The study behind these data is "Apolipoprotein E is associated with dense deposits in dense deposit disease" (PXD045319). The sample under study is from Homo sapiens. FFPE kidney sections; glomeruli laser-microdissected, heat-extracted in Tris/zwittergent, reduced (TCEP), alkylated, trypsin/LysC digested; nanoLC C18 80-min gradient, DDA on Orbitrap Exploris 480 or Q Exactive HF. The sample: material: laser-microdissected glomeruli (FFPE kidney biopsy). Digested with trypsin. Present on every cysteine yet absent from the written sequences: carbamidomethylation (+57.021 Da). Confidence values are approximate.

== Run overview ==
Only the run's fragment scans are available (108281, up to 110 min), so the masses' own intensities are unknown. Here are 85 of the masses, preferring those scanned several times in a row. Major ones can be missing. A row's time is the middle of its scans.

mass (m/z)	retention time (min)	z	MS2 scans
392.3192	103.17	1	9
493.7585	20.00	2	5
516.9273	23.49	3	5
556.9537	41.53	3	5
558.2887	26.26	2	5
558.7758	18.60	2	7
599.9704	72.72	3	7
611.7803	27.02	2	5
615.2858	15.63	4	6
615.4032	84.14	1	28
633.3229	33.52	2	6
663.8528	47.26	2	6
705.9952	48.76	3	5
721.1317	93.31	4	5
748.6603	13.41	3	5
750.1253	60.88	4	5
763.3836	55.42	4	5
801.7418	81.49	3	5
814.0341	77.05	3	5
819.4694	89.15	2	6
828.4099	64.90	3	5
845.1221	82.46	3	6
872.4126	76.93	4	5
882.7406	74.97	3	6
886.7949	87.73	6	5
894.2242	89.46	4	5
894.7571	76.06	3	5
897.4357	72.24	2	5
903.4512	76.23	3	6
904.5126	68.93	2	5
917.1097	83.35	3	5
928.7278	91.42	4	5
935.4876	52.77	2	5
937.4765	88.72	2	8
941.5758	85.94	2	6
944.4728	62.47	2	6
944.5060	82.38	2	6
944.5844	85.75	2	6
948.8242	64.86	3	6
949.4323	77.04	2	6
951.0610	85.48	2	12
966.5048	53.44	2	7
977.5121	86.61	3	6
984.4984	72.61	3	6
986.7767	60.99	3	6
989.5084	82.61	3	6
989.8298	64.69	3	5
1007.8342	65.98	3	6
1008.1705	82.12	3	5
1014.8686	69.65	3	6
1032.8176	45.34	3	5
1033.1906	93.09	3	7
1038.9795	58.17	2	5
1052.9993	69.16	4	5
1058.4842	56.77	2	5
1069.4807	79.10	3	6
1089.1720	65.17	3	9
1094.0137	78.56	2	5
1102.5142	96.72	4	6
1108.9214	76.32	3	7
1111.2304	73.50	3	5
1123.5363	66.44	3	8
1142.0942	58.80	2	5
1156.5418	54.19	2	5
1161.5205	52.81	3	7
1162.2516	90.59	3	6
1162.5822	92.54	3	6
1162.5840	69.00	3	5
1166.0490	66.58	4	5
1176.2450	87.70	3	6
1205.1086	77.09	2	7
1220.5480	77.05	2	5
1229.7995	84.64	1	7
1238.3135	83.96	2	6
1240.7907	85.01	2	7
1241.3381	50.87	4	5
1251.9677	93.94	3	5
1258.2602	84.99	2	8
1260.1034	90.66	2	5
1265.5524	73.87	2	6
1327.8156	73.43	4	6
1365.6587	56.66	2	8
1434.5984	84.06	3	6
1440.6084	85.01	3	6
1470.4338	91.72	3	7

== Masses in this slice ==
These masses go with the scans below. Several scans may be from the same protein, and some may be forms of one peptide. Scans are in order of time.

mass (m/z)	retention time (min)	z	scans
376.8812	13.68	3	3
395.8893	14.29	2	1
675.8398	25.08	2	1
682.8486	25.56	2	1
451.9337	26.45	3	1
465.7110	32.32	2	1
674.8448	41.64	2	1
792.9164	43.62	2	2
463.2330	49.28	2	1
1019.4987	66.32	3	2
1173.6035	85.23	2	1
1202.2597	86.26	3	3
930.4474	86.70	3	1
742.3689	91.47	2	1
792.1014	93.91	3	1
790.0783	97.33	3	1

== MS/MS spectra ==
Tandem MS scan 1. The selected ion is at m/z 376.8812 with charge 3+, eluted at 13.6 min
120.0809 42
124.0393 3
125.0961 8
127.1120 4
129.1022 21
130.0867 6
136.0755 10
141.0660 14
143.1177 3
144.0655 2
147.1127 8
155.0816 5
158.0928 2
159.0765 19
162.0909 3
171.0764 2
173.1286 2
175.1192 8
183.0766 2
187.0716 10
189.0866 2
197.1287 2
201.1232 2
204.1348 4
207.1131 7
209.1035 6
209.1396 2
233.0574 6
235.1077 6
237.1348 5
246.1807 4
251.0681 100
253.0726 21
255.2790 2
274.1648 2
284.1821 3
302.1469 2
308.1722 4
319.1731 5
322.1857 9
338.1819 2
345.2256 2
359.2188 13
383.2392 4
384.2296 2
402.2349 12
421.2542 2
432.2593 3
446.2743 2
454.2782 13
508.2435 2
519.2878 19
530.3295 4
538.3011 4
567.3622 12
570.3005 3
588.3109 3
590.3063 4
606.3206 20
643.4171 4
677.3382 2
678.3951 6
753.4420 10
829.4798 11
Explained peaks:
m/z 147.11: y1
m/z 246.18: y2
m/z 383.24: y3
m/z 454.28: y4
m/z 338.18: b7^2+
m/z 129.10: y1-H2O
m/z 130.09: y1-NH3
m/z 158.09: a3
m/z 120.08: imm F
Proposed sequence: GAGSVFRAHVK
Match probability: 0.45
Close rivals: n/a

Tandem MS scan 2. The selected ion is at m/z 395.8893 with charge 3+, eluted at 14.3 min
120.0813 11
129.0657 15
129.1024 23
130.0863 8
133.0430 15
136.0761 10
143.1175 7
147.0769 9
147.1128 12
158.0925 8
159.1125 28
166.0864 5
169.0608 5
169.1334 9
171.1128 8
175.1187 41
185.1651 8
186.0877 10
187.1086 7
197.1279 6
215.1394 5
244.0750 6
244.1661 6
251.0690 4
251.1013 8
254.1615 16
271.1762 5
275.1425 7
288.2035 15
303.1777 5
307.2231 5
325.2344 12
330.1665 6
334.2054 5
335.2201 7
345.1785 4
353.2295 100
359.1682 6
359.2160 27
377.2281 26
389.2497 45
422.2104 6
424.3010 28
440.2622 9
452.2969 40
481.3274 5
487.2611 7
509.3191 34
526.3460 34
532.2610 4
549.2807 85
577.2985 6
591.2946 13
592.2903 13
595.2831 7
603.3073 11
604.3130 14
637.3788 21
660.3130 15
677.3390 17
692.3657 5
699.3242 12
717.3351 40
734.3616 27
Explained peaks:
m/z 175.12: y1
m/z 288.20: y2
m/z 389.25: y3
m/z 549.28: y4
m/z 275.14: y4^2+
m/z 677.34: y5
m/z 734.36: y6
m/z 254.16: b2
m/z 353.23: b3
m/z 452.30: b4
m/z 509.32: b5
m/z 637.38: b6
m/z 158.09: y1-NH3
m/z 271.18: y2-NH3
m/z 660.31: y5-NH3
m/z 330.17: y5-H2O^2+
m/z 717.34: y6-NH3
m/z 359.17: y6-NH3^2+
m/z 335.22: b3-H2O
m/z 325.23: a3
m/z 424.30: a4
m/z 481.33: a5
m/z 169.13: int. PV-CO
m/z 186.09: int. GQ
m/z 197.13: int. PV
m/z 215.14: int. TI
m/z 133.04: imm C(cam)
Proposed sequence: RPVVGQCTIR
Match probability: 0.99
Close rivals: n/a

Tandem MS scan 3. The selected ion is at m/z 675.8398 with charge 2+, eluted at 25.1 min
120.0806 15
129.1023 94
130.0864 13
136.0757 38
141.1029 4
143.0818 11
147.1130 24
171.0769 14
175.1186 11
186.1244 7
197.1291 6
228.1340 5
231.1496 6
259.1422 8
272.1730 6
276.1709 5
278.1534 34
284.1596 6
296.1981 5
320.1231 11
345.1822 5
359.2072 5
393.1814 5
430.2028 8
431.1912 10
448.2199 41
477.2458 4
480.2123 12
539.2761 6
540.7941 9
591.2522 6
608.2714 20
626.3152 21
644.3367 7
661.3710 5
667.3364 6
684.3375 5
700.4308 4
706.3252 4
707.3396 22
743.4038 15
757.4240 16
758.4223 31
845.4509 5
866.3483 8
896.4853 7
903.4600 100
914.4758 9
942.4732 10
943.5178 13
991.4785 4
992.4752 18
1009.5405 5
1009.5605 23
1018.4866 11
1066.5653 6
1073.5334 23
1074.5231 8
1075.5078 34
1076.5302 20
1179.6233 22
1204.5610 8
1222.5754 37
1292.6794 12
Explained peaks:
m/z 147.11: y1
m/z 278.15: y2
m/z 393.18: y3
m/z 480.21: y4
m/z 608.27: y5
m/z 707.34: y6
m/z 903.46: y8
m/z 1018.49: y9
m/z 1075.51: y10
m/z 1222.58: y11
m/z 276.17: b2
m/z 448.22: b4
m/z 644.34: b6
m/z 743.40: b7
m/z 1073.53: b10
m/z 1204.56: b11
m/z 129.10: y1-H2O
m/z 130.09: y1-NH3
m/z 259.14: b2-NH3
m/z 431.19: b4-NH3
m/z 197.13: int. PV
m/z 228.13: int. VQ
m/z 296.20: int. PVV
m/z 320.12: int. FGD
m/z 626.32: int. PVVQSD
m/z 120.08: imm F
Proposed sequence: KFGDPVVQSDMK
Match probability: 0.99
Close rivals: n/a

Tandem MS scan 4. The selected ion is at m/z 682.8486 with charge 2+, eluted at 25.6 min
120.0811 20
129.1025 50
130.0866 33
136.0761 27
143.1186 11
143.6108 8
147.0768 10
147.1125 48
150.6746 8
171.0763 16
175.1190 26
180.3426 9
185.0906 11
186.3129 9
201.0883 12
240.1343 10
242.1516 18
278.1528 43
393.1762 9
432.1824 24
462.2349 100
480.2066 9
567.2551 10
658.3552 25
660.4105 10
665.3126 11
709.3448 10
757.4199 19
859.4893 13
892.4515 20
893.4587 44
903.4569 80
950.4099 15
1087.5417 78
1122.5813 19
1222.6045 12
Explained peaks: none made
Proposed sequence: no confident match

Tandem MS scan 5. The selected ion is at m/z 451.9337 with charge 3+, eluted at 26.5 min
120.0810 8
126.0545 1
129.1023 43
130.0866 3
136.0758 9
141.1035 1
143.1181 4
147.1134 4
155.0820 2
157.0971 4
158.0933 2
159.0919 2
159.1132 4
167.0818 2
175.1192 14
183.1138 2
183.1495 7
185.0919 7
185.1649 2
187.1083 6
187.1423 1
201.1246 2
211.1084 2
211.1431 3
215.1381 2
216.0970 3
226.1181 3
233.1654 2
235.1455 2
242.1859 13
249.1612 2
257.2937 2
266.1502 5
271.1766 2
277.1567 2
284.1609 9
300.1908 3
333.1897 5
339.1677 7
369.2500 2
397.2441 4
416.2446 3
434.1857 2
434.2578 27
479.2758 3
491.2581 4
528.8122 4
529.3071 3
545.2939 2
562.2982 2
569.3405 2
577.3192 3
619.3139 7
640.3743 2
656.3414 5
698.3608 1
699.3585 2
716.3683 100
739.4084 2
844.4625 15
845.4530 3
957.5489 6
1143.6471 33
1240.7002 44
Explained peaks:
m/z 175.12: y1
m/z 333.19: y3
m/z 491.26: y5
m/z 562.30: y6
m/z 619.31: y7
m/z 716.37: y8
m/z 844.46: y9
m/z 957.55: y10
m/z 479.28: y10^2+
m/z 528.81: y11^2+
m/z 1143.65: y12
m/z 1240.70: y13
m/z 211.14: b2
m/z 397.24: b4
m/z 158.09: y1-NH3
m/z 698.36: y8-H2O
m/z 183.15: a2
m/z 369.25: a4
m/z 155.08: int. PG
m/z 157.10: int. PS-CO
m/z 159.11: int. SV-CO
m/z 167.08: int. PS-H2O
m/z 185.09: int. PS
m/z 187.11: int. SV
m/z 216.10: int. GAS
m/z 226.12: int. PGA
m/z 242.19: int. LK
m/z 266.15: int. PSV-H2O
m/z 284.16: int. PSV
m/z 300.19: int. SVL
Proposed sequence: LPSVLKPGASAASR
Match probability: 0.99
Close rivals: n/a

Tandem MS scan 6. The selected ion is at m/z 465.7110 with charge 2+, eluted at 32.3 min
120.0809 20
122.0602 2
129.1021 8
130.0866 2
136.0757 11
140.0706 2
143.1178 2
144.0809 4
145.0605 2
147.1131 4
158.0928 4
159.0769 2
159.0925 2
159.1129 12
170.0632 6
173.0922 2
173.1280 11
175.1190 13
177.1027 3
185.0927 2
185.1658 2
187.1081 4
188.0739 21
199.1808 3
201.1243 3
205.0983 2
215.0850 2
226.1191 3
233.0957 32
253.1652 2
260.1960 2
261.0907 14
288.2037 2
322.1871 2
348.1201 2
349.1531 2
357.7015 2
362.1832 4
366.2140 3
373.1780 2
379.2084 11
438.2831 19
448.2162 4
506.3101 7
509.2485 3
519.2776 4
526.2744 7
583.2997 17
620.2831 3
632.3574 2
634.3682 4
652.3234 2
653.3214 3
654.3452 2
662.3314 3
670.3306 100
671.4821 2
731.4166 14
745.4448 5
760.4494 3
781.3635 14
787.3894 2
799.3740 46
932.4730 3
Explained peaks:
m/z 175.12: y1
m/z 322.19: y2
m/z 379.21: y3
m/z 526.27: y4
m/z 583.30: y5
m/z 670.33: y6
m/z 799.37: y7
m/z 261.09: b2
m/z 348.12: b3
m/z 158.09: y1-NH3
m/z 362.18: y3-NH3
m/z 509.25: y4-NH3
m/z 652.32: y6-H2O
m/z 781.36: y7-H2O
m/z 233.10: a2
m/z 145.06: int. SG
m/z 177.10: int. GF-CO
m/z 205.10: int. GF
m/z 349.15: int. SGFG
m/z 120.08: imm F
Proposed sequence: MESGFGFR
Match probability: 0.99
Close rivals: n/a

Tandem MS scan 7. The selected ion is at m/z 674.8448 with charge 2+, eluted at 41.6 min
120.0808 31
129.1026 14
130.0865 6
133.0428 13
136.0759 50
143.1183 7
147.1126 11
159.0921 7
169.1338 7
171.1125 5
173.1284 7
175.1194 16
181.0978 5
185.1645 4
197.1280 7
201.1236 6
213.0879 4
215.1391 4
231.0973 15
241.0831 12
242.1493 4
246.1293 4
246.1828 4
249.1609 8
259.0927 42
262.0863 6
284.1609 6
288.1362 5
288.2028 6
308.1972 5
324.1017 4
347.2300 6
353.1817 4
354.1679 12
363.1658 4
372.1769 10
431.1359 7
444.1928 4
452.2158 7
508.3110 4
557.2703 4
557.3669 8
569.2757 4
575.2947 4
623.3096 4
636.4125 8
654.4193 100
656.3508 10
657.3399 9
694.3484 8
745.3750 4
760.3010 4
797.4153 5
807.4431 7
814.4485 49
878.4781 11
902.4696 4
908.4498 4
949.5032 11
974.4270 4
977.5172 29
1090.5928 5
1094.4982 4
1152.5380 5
Explained peaks:
m/z 147.11: y1
m/z 246.18: y2
m/z 347.23: y3
m/z 557.37: y5
m/z 654.42: y6
m/z 814.45: y7
m/z 977.52: y8
m/z 1090.59: y9
m/z 259.09: b2
m/z 372.18: b3
m/z 129.10: y1-H2O
m/z 130.09: y1-NH3
m/z 636.41: y6-H2O
m/z 797.42: y7-NH3
m/z 241.08: b2-H2O
m/z 354.17: b3-H2O
m/z 231.10: a2
m/z 173.13: int. TV-CO
m/z 197.13: int. IT-H2O
m/z 201.12: int. TV
m/z 215.14: int. IT
m/z 308.20: int. PPI
m/z 324.10: int. YC
m/z 508.31: int. PPITV
m/z 133.04: imm C(cam)
m/z 136.08: imm Y
Proposed sequence: EELYCPPITVK
Match probability: 0.99
Close rivals: n/a

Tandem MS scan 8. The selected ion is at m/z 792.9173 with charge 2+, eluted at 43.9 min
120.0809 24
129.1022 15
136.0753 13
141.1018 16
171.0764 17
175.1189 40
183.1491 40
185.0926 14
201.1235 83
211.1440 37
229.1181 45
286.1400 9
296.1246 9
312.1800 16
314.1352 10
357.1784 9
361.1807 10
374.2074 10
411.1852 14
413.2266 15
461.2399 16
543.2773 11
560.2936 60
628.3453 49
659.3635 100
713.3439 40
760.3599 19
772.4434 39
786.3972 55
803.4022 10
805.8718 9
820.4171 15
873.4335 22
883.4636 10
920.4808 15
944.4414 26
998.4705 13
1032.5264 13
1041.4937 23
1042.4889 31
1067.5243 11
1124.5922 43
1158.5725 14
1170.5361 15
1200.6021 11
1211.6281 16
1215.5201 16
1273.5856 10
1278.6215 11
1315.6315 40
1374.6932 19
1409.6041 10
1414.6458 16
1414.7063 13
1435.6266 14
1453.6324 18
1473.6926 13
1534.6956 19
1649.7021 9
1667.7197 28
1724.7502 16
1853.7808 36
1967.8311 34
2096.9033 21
Explained peaks:
m/z 786.40: y7
m/z 1211.63: y11
m/z 1374.69: y12
m/z 211.14: b2
m/z 374.21: b3
m/z 461.24: b4
m/z 1124.59: b10
m/z 129.10: y1-H2O
m/z 183.15: a2
m/z 136.08: imm Y
Proposed sequence: PLYSPLQPDIEQGK
Match probability: 0.75
Close rivals: n/a

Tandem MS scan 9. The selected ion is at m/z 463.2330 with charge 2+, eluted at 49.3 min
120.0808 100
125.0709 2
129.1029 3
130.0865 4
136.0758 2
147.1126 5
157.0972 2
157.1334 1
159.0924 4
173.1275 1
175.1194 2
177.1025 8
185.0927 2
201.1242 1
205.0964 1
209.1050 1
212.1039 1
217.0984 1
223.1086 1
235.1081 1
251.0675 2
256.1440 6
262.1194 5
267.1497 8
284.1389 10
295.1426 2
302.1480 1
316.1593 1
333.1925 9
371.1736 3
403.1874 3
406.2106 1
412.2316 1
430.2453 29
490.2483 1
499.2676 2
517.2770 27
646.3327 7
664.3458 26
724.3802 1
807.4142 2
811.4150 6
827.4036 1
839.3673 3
Explained peaks:
m/z 147.11: y1
m/z 333.19: y2
m/z 430.25: y3
m/z 517.28: y4
m/z 664.35: y5
m/z 811.42: y6
m/z 406.21: y6^2+
m/z 262.12: b3
m/z 129.10: y1-H2O
m/z 130.09: y1-NH3
m/z 412.23: y3-H2O
m/z 499.27: y4-H2O
m/z 646.33: y5-H2O
m/z 157.10: int. SP-CO
m/z 177.10: int. GF-CO
m/z 185.09: int. SP
m/z 205.10: int. GF
m/z 217.10: int. FS-H2O
m/z 235.11: int. FS
m/z 256.14: int. PW-CO
m/z 267.15: int. FF-CO
m/z 284.14: int. PW
m/z 295.14: int. FF
m/z 371.17: int. SPW
m/z 120.08: imm F
m/z 159.09: imm W
Proposed sequence: GGFFSPWK
Match probability: 0.99
Close rivals: n/a

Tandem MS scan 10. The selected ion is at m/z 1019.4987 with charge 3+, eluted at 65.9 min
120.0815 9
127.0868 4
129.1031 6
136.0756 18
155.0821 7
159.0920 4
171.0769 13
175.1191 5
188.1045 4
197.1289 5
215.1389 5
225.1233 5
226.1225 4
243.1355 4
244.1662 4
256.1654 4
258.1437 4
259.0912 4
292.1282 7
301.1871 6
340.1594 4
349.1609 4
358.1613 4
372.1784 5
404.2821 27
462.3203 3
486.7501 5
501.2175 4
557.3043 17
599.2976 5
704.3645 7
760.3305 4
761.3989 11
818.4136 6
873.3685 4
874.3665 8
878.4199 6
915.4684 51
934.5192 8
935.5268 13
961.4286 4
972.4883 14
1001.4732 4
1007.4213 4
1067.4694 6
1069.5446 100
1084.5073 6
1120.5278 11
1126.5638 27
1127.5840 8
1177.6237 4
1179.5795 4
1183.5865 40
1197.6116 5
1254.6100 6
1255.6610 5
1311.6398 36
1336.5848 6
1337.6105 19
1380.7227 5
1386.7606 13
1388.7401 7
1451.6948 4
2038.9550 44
Explained peaks:
m/z 244.17: y2
m/z 301.19: y3
m/z 557.30: y6
m/z 704.36: y7
m/z 761.40: y8
m/z 818.41: y9
m/z 915.47: y10
m/z 972.49: y11
m/z 486.75: y11^2+
m/z 1069.54: y12
m/z 1126.56: y13
m/z 1183.59: y14
m/z 1254.61: y15
m/z 1311.64: y16
m/z 243.14: b2
m/z 372.18: b3
m/z 501.22: b4
m/z 760.33: b6
m/z 874.37: b7
m/z 1084.51: b9
m/z 129.10: y1-H2O
m/z 878.42: y20-NH3^2+
m/z 225.12: b2-H2O
m/z 1067.47: b9-NH3
m/z 1179.58: b10-H2O
m/z 215.14: a2
m/z 127.09: int. GP-CO
m/z 155.08: int. GP
m/z 258.14: int. ISG
m/z 259.09: int. EQ(deam)
m/z 292.13: int. YQ
m/z 358.16: int. EQ(deam)V
m/z 120.08: imm F
m/z 136.08: imm Y
Proposed sequence: ELEQ(deam)VCNPIISGLYQGAGGPGPGGFGAQGPK
Match probability: 0.85
Close rivals: ELEQVCN(deam)PIISGLYQGAGGPGPGGFGAQGPK, 0.10
Localization is not certain.

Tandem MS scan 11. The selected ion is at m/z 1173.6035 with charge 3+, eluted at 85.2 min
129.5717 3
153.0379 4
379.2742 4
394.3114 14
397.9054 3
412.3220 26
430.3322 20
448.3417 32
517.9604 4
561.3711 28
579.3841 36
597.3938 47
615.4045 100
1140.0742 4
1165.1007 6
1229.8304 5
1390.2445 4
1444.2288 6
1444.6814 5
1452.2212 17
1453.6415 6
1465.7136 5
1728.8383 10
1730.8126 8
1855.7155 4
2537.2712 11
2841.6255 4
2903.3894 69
Explained peaks: none made
Proposed sequence: unassigned

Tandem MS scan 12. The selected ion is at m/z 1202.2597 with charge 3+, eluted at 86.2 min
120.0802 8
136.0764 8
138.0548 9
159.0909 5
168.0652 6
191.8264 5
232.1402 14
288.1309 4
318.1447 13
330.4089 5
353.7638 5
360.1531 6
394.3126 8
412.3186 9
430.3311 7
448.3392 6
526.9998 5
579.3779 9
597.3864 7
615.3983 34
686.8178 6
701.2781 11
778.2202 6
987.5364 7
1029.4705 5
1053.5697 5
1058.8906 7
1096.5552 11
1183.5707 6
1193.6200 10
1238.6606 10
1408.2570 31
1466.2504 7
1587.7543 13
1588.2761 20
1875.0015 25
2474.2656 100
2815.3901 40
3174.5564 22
Explained peaks:
m/z 232.14: y2
m/z 1875.00: y17
m/z 987.54: y18^2+
m/z 2474.27: y23
m/z 2815.39: y26
m/z 3174.56: y29
m/z 318.14: b3
m/z 360.15: int. PFD
m/z 701.28: int. PFDPED
m/z 120.08: imm F
m/z 136.08: imm Y
Proposed sequence: GYPLPFDPEDPANSMVPPLAIMERPPPVMVN(deam)GR
Match probability: 0.80
Close rivals: n/a

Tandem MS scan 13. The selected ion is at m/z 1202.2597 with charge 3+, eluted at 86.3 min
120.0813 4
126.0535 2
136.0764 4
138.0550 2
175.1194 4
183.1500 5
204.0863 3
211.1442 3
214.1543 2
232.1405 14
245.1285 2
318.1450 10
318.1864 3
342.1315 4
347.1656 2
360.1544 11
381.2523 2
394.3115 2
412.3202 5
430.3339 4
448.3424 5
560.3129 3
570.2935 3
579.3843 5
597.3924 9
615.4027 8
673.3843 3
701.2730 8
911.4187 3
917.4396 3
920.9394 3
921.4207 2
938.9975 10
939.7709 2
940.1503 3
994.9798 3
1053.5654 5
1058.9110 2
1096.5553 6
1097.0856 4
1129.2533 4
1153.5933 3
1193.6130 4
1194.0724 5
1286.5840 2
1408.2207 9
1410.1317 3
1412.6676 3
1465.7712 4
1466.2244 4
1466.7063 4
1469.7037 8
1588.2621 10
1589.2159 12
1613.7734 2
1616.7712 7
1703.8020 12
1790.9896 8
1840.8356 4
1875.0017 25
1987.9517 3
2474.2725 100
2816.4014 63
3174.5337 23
Explained peaks:
m/z 175.12: y1
m/z 232.14: y2
m/z 347.17: y3
m/z 1875.00: y17
m/z 1153.59: y21^2+
m/z 2474.27: y23
m/z 3174.53: y29
m/z 318.15: b3
m/z 183.15: int. PL-CO
m/z 211.14: int. PL
m/z 245.13: int. PF
m/z 342.13: int. DPE
m/z 360.15: int. PFD
m/z 570.29: int. PLPFD
m/z 701.27: int. PFDPED
m/z 120.08: imm F
m/z 136.08: imm Y
Proposed sequence: GYPLPFDPEDPANSMVPPLAIMERPPPVMVN(deam)GR
Match probability: 0.90
Close rivals: n/a

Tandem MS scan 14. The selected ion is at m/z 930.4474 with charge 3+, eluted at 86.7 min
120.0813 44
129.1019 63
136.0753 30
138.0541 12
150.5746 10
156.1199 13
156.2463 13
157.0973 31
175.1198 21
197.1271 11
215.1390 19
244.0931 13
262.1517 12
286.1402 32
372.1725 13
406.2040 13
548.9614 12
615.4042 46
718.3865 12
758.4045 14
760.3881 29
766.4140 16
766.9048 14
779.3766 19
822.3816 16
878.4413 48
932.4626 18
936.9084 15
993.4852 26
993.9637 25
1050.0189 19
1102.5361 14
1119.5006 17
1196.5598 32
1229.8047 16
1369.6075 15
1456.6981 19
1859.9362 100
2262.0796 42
Explained peaks:
m/z 175.12: y1
m/z 262.15: y2
m/z 760.39: y6
m/z 1119.50: y9
m/z 1369.61: y11
m/z 936.91: y15^2+
m/z 1050.02: y17^2+
m/z 2262.08: y18
m/z 157.10: b2
m/z 286.14: b3
m/z 779.38: b13^2+
m/z 129.10: a2
m/z 136.08: imm Y
Proposed sequence: GVELEYILETWSHLDEDQQELSR
Match probability: 0.99
Close rivals: n/a

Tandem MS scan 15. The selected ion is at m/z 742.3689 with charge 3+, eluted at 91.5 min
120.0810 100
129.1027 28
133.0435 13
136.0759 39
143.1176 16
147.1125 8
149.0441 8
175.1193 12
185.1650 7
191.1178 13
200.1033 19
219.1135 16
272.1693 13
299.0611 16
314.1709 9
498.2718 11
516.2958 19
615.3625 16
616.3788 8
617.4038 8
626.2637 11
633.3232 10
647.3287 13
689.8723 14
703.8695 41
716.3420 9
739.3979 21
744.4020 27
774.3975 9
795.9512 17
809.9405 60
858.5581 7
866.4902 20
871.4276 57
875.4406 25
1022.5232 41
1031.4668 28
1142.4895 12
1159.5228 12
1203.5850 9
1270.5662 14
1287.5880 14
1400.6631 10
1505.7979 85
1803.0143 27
Explained peaks:
m/z 175.12: y1
m/z 272.17: y2
m/z 516.30: y4
m/z 615.36: y5
m/z 744.40: y6
m/z 875.44: y7
m/z 1022.52: y8
m/z 716.34: b6
m/z 1203.59: b10
m/z 219.11: b4-NH3^2+
m/z 120.08: imm F
m/z 133.04: imm C(cam)
Proposed sequence: KNPNFDICTLFMEVMLPR
Match probability: 0.90
Close rivals: n/a

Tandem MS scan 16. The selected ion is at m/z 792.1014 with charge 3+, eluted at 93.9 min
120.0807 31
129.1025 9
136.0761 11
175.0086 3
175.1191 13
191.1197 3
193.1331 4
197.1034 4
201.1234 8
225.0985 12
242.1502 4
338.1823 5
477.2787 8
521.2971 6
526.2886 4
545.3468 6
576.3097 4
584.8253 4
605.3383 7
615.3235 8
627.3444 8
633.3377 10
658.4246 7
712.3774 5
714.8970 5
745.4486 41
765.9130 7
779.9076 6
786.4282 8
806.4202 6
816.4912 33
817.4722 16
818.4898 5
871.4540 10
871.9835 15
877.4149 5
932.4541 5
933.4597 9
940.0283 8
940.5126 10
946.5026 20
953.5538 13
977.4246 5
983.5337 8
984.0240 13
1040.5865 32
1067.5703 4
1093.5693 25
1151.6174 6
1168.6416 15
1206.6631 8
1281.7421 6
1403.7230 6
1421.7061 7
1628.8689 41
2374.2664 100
Explained peaks:
m/z 175.12: y1
m/z 545.35: y5
m/z 658.42: y6
m/z 745.45: y7
m/z 816.49: y8
m/z 953.55: y9
m/z 477.28: y9^2+
m/z 1040.59: y10
m/z 1168.64: y11
m/z 584.83: y11^2+
m/z 1281.74: y12
m/z 714.90: y13^2+
m/z 1628.87: y15
m/z 940.03: y17^2+
m/z 983.53: y18^2+
m/z 633.34: b6
m/z 817.47: b8
m/z 946.50: b9
m/z 1093.57: b10
m/z 1206.66: b11
m/z 779.91: b14^2+
m/z 1151.62: y11-NH3
m/z 576.31: y11-NH3^2+
m/z 615.32: b6-H2O
m/z 1403.72: b13-H2O
m/z 806.42: b15-H2O^2+
m/z 605.34: a6
m/z 786.43: p-NH3^3+
m/z 197.10: int. SH-CO
m/z 201.12: int. LS
m/z 225.10: int. SH
m/z 242.15: int. LQ
m/z 338.18: int. LSH
m/z 120.08: imm F
Proposed sequence: (pyro)-QLALSHLAEFLQSHASLSGILR
Match probability: 0.99
Close rivals: n/a

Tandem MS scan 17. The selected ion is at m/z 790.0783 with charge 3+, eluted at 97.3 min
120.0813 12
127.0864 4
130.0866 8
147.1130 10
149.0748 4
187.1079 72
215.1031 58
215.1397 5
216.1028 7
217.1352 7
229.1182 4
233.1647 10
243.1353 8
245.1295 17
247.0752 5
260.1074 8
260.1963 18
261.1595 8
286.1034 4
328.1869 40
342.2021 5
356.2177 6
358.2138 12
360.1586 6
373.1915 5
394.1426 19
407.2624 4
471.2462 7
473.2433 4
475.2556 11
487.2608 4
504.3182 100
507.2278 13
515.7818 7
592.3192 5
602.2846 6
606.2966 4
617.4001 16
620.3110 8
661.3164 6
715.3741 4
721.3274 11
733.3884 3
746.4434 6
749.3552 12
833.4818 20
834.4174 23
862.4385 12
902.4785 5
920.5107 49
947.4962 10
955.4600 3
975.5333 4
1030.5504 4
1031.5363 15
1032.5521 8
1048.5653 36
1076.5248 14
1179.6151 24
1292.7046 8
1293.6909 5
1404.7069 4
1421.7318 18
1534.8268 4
Explained peaks:
m/z 147.11: y1
m/z 260.20: y2
m/z 407.26: y3
m/z 504.32: y4
m/z 617.40: y5
m/z 746.44: y6
m/z 833.48: y7
m/z 920.51: y8
m/z 1048.57: y9
m/z 1179.62: y10
m/z 1292.70: y11
m/z 1421.73: y12
m/z 1534.83: y13
m/z 215.10: b2
m/z 328.19: b3
m/z 475.26: b4
m/z 606.30: b5
m/z 721.33: b6
m/z 834.42: b7
m/z 947.50: b8
m/z 1076.52: b9
m/z 130.09: y1-NH3
m/z 1030.55: y9-H2O
m/z 1031.54: y9-NH3
m/z 515.78: y9-H2O^2+
m/z 1404.71: y12-NH3
m/z 187.11: a2
m/z 215.14: int. IE-CO
m/z 217.14: int. PF-CO
m/z 229.12: int. DL
m/z 233.16: int. LF-CO
m/z 243.14: int. IE
m/z 245.13: int. PF
m/z 247.08: int. MD
m/z 260.11: int. MQ
m/z 261.16: int. LF
m/z 342.20: int. DLI
m/z 356.22: int. LIE
m/z 358.21: int. LPF
m/z 360.16: int. MDL
m/z 373.19: int. LMQ
m/z 394.14: int. FMD
m/z 471.25: int. DLIE
m/z 473.24: int. MDLI
m/z 487.26: int. IELM
m/z 507.23: int. LFMD
m/z 120.08: imm F
Proposed sequence: DVLFMDLIELMQSSELPFIK
Match probability: 0.99
Close rivals: n/a

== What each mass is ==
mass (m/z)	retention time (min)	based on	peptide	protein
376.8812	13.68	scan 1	GAGSVFRAHVK (only a guess)	RPL8, if the peptide is right
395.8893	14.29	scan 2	RPVVGQCTIR	DYSF
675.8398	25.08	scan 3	KFGDPVVQSDMK	HSPA1A
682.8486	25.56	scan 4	not assigned	-
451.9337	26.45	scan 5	LPSVLKPGASAASR	MAGI2
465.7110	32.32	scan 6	MESGFGFR	MAGI2
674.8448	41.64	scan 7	EELYCPPITVK	DYSF
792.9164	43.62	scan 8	PLYSPLQPDIEQGK (uncertain)	DYSF, if the peptide is right
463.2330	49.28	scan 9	GGFFSPWK	MAGI2
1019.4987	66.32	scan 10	ELEQ(deam)VCNPIISGLYQGAGGPGPGGFGAQGPK (site uncertain)	HSPA1A
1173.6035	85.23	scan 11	not assigned	-
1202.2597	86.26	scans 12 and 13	GYPLPFDPEDPANSMVPPLAIMERPPPVMVN(deam)GR	MAGI2
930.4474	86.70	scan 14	GVELEYILETWSHLDEDQQELSR	SYNE1
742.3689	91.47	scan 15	KNPNFDICTLFMEVMLPR	DYSF
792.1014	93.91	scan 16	(pyro)-QLALSHLAEFLQSHASLSGILR	SYNE1
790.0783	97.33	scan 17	DVLFMDLIELMQSSELPFIK	MYO1E

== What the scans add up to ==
- Scans 2, 7 and 15: 3 peptides of Dysferlin (DYSF, O75923). These scans cover residues 1376-1404 and 1414-1423 of its 2080 residues. Scan 8 may belong here too.
- Scans 3 and 10: 2 peptides of Heat shock 70 kDa protein 1A (HSPA1A, P0DMV8). These scans cover residues 77-88 and 598-628 of its 641 residues.
- Scans 5, 6, 9 and 13: 4 peptides of Membrane-associated guanylate kinase, WW and PDZ domain-containing protein 2 (MAGI2, Q86UL8). These scans cover residues 509-541, 682-689, 784-791 and 1442-1455 of its 1455 residues. Scan 12 may belong here too.
- Scans 14 and 16: 2 peptides of Nesprin-1 (SYNE1, Q8NF91). These scans cover residues 1864-1885 and 6681-6703 of its 8797 residues.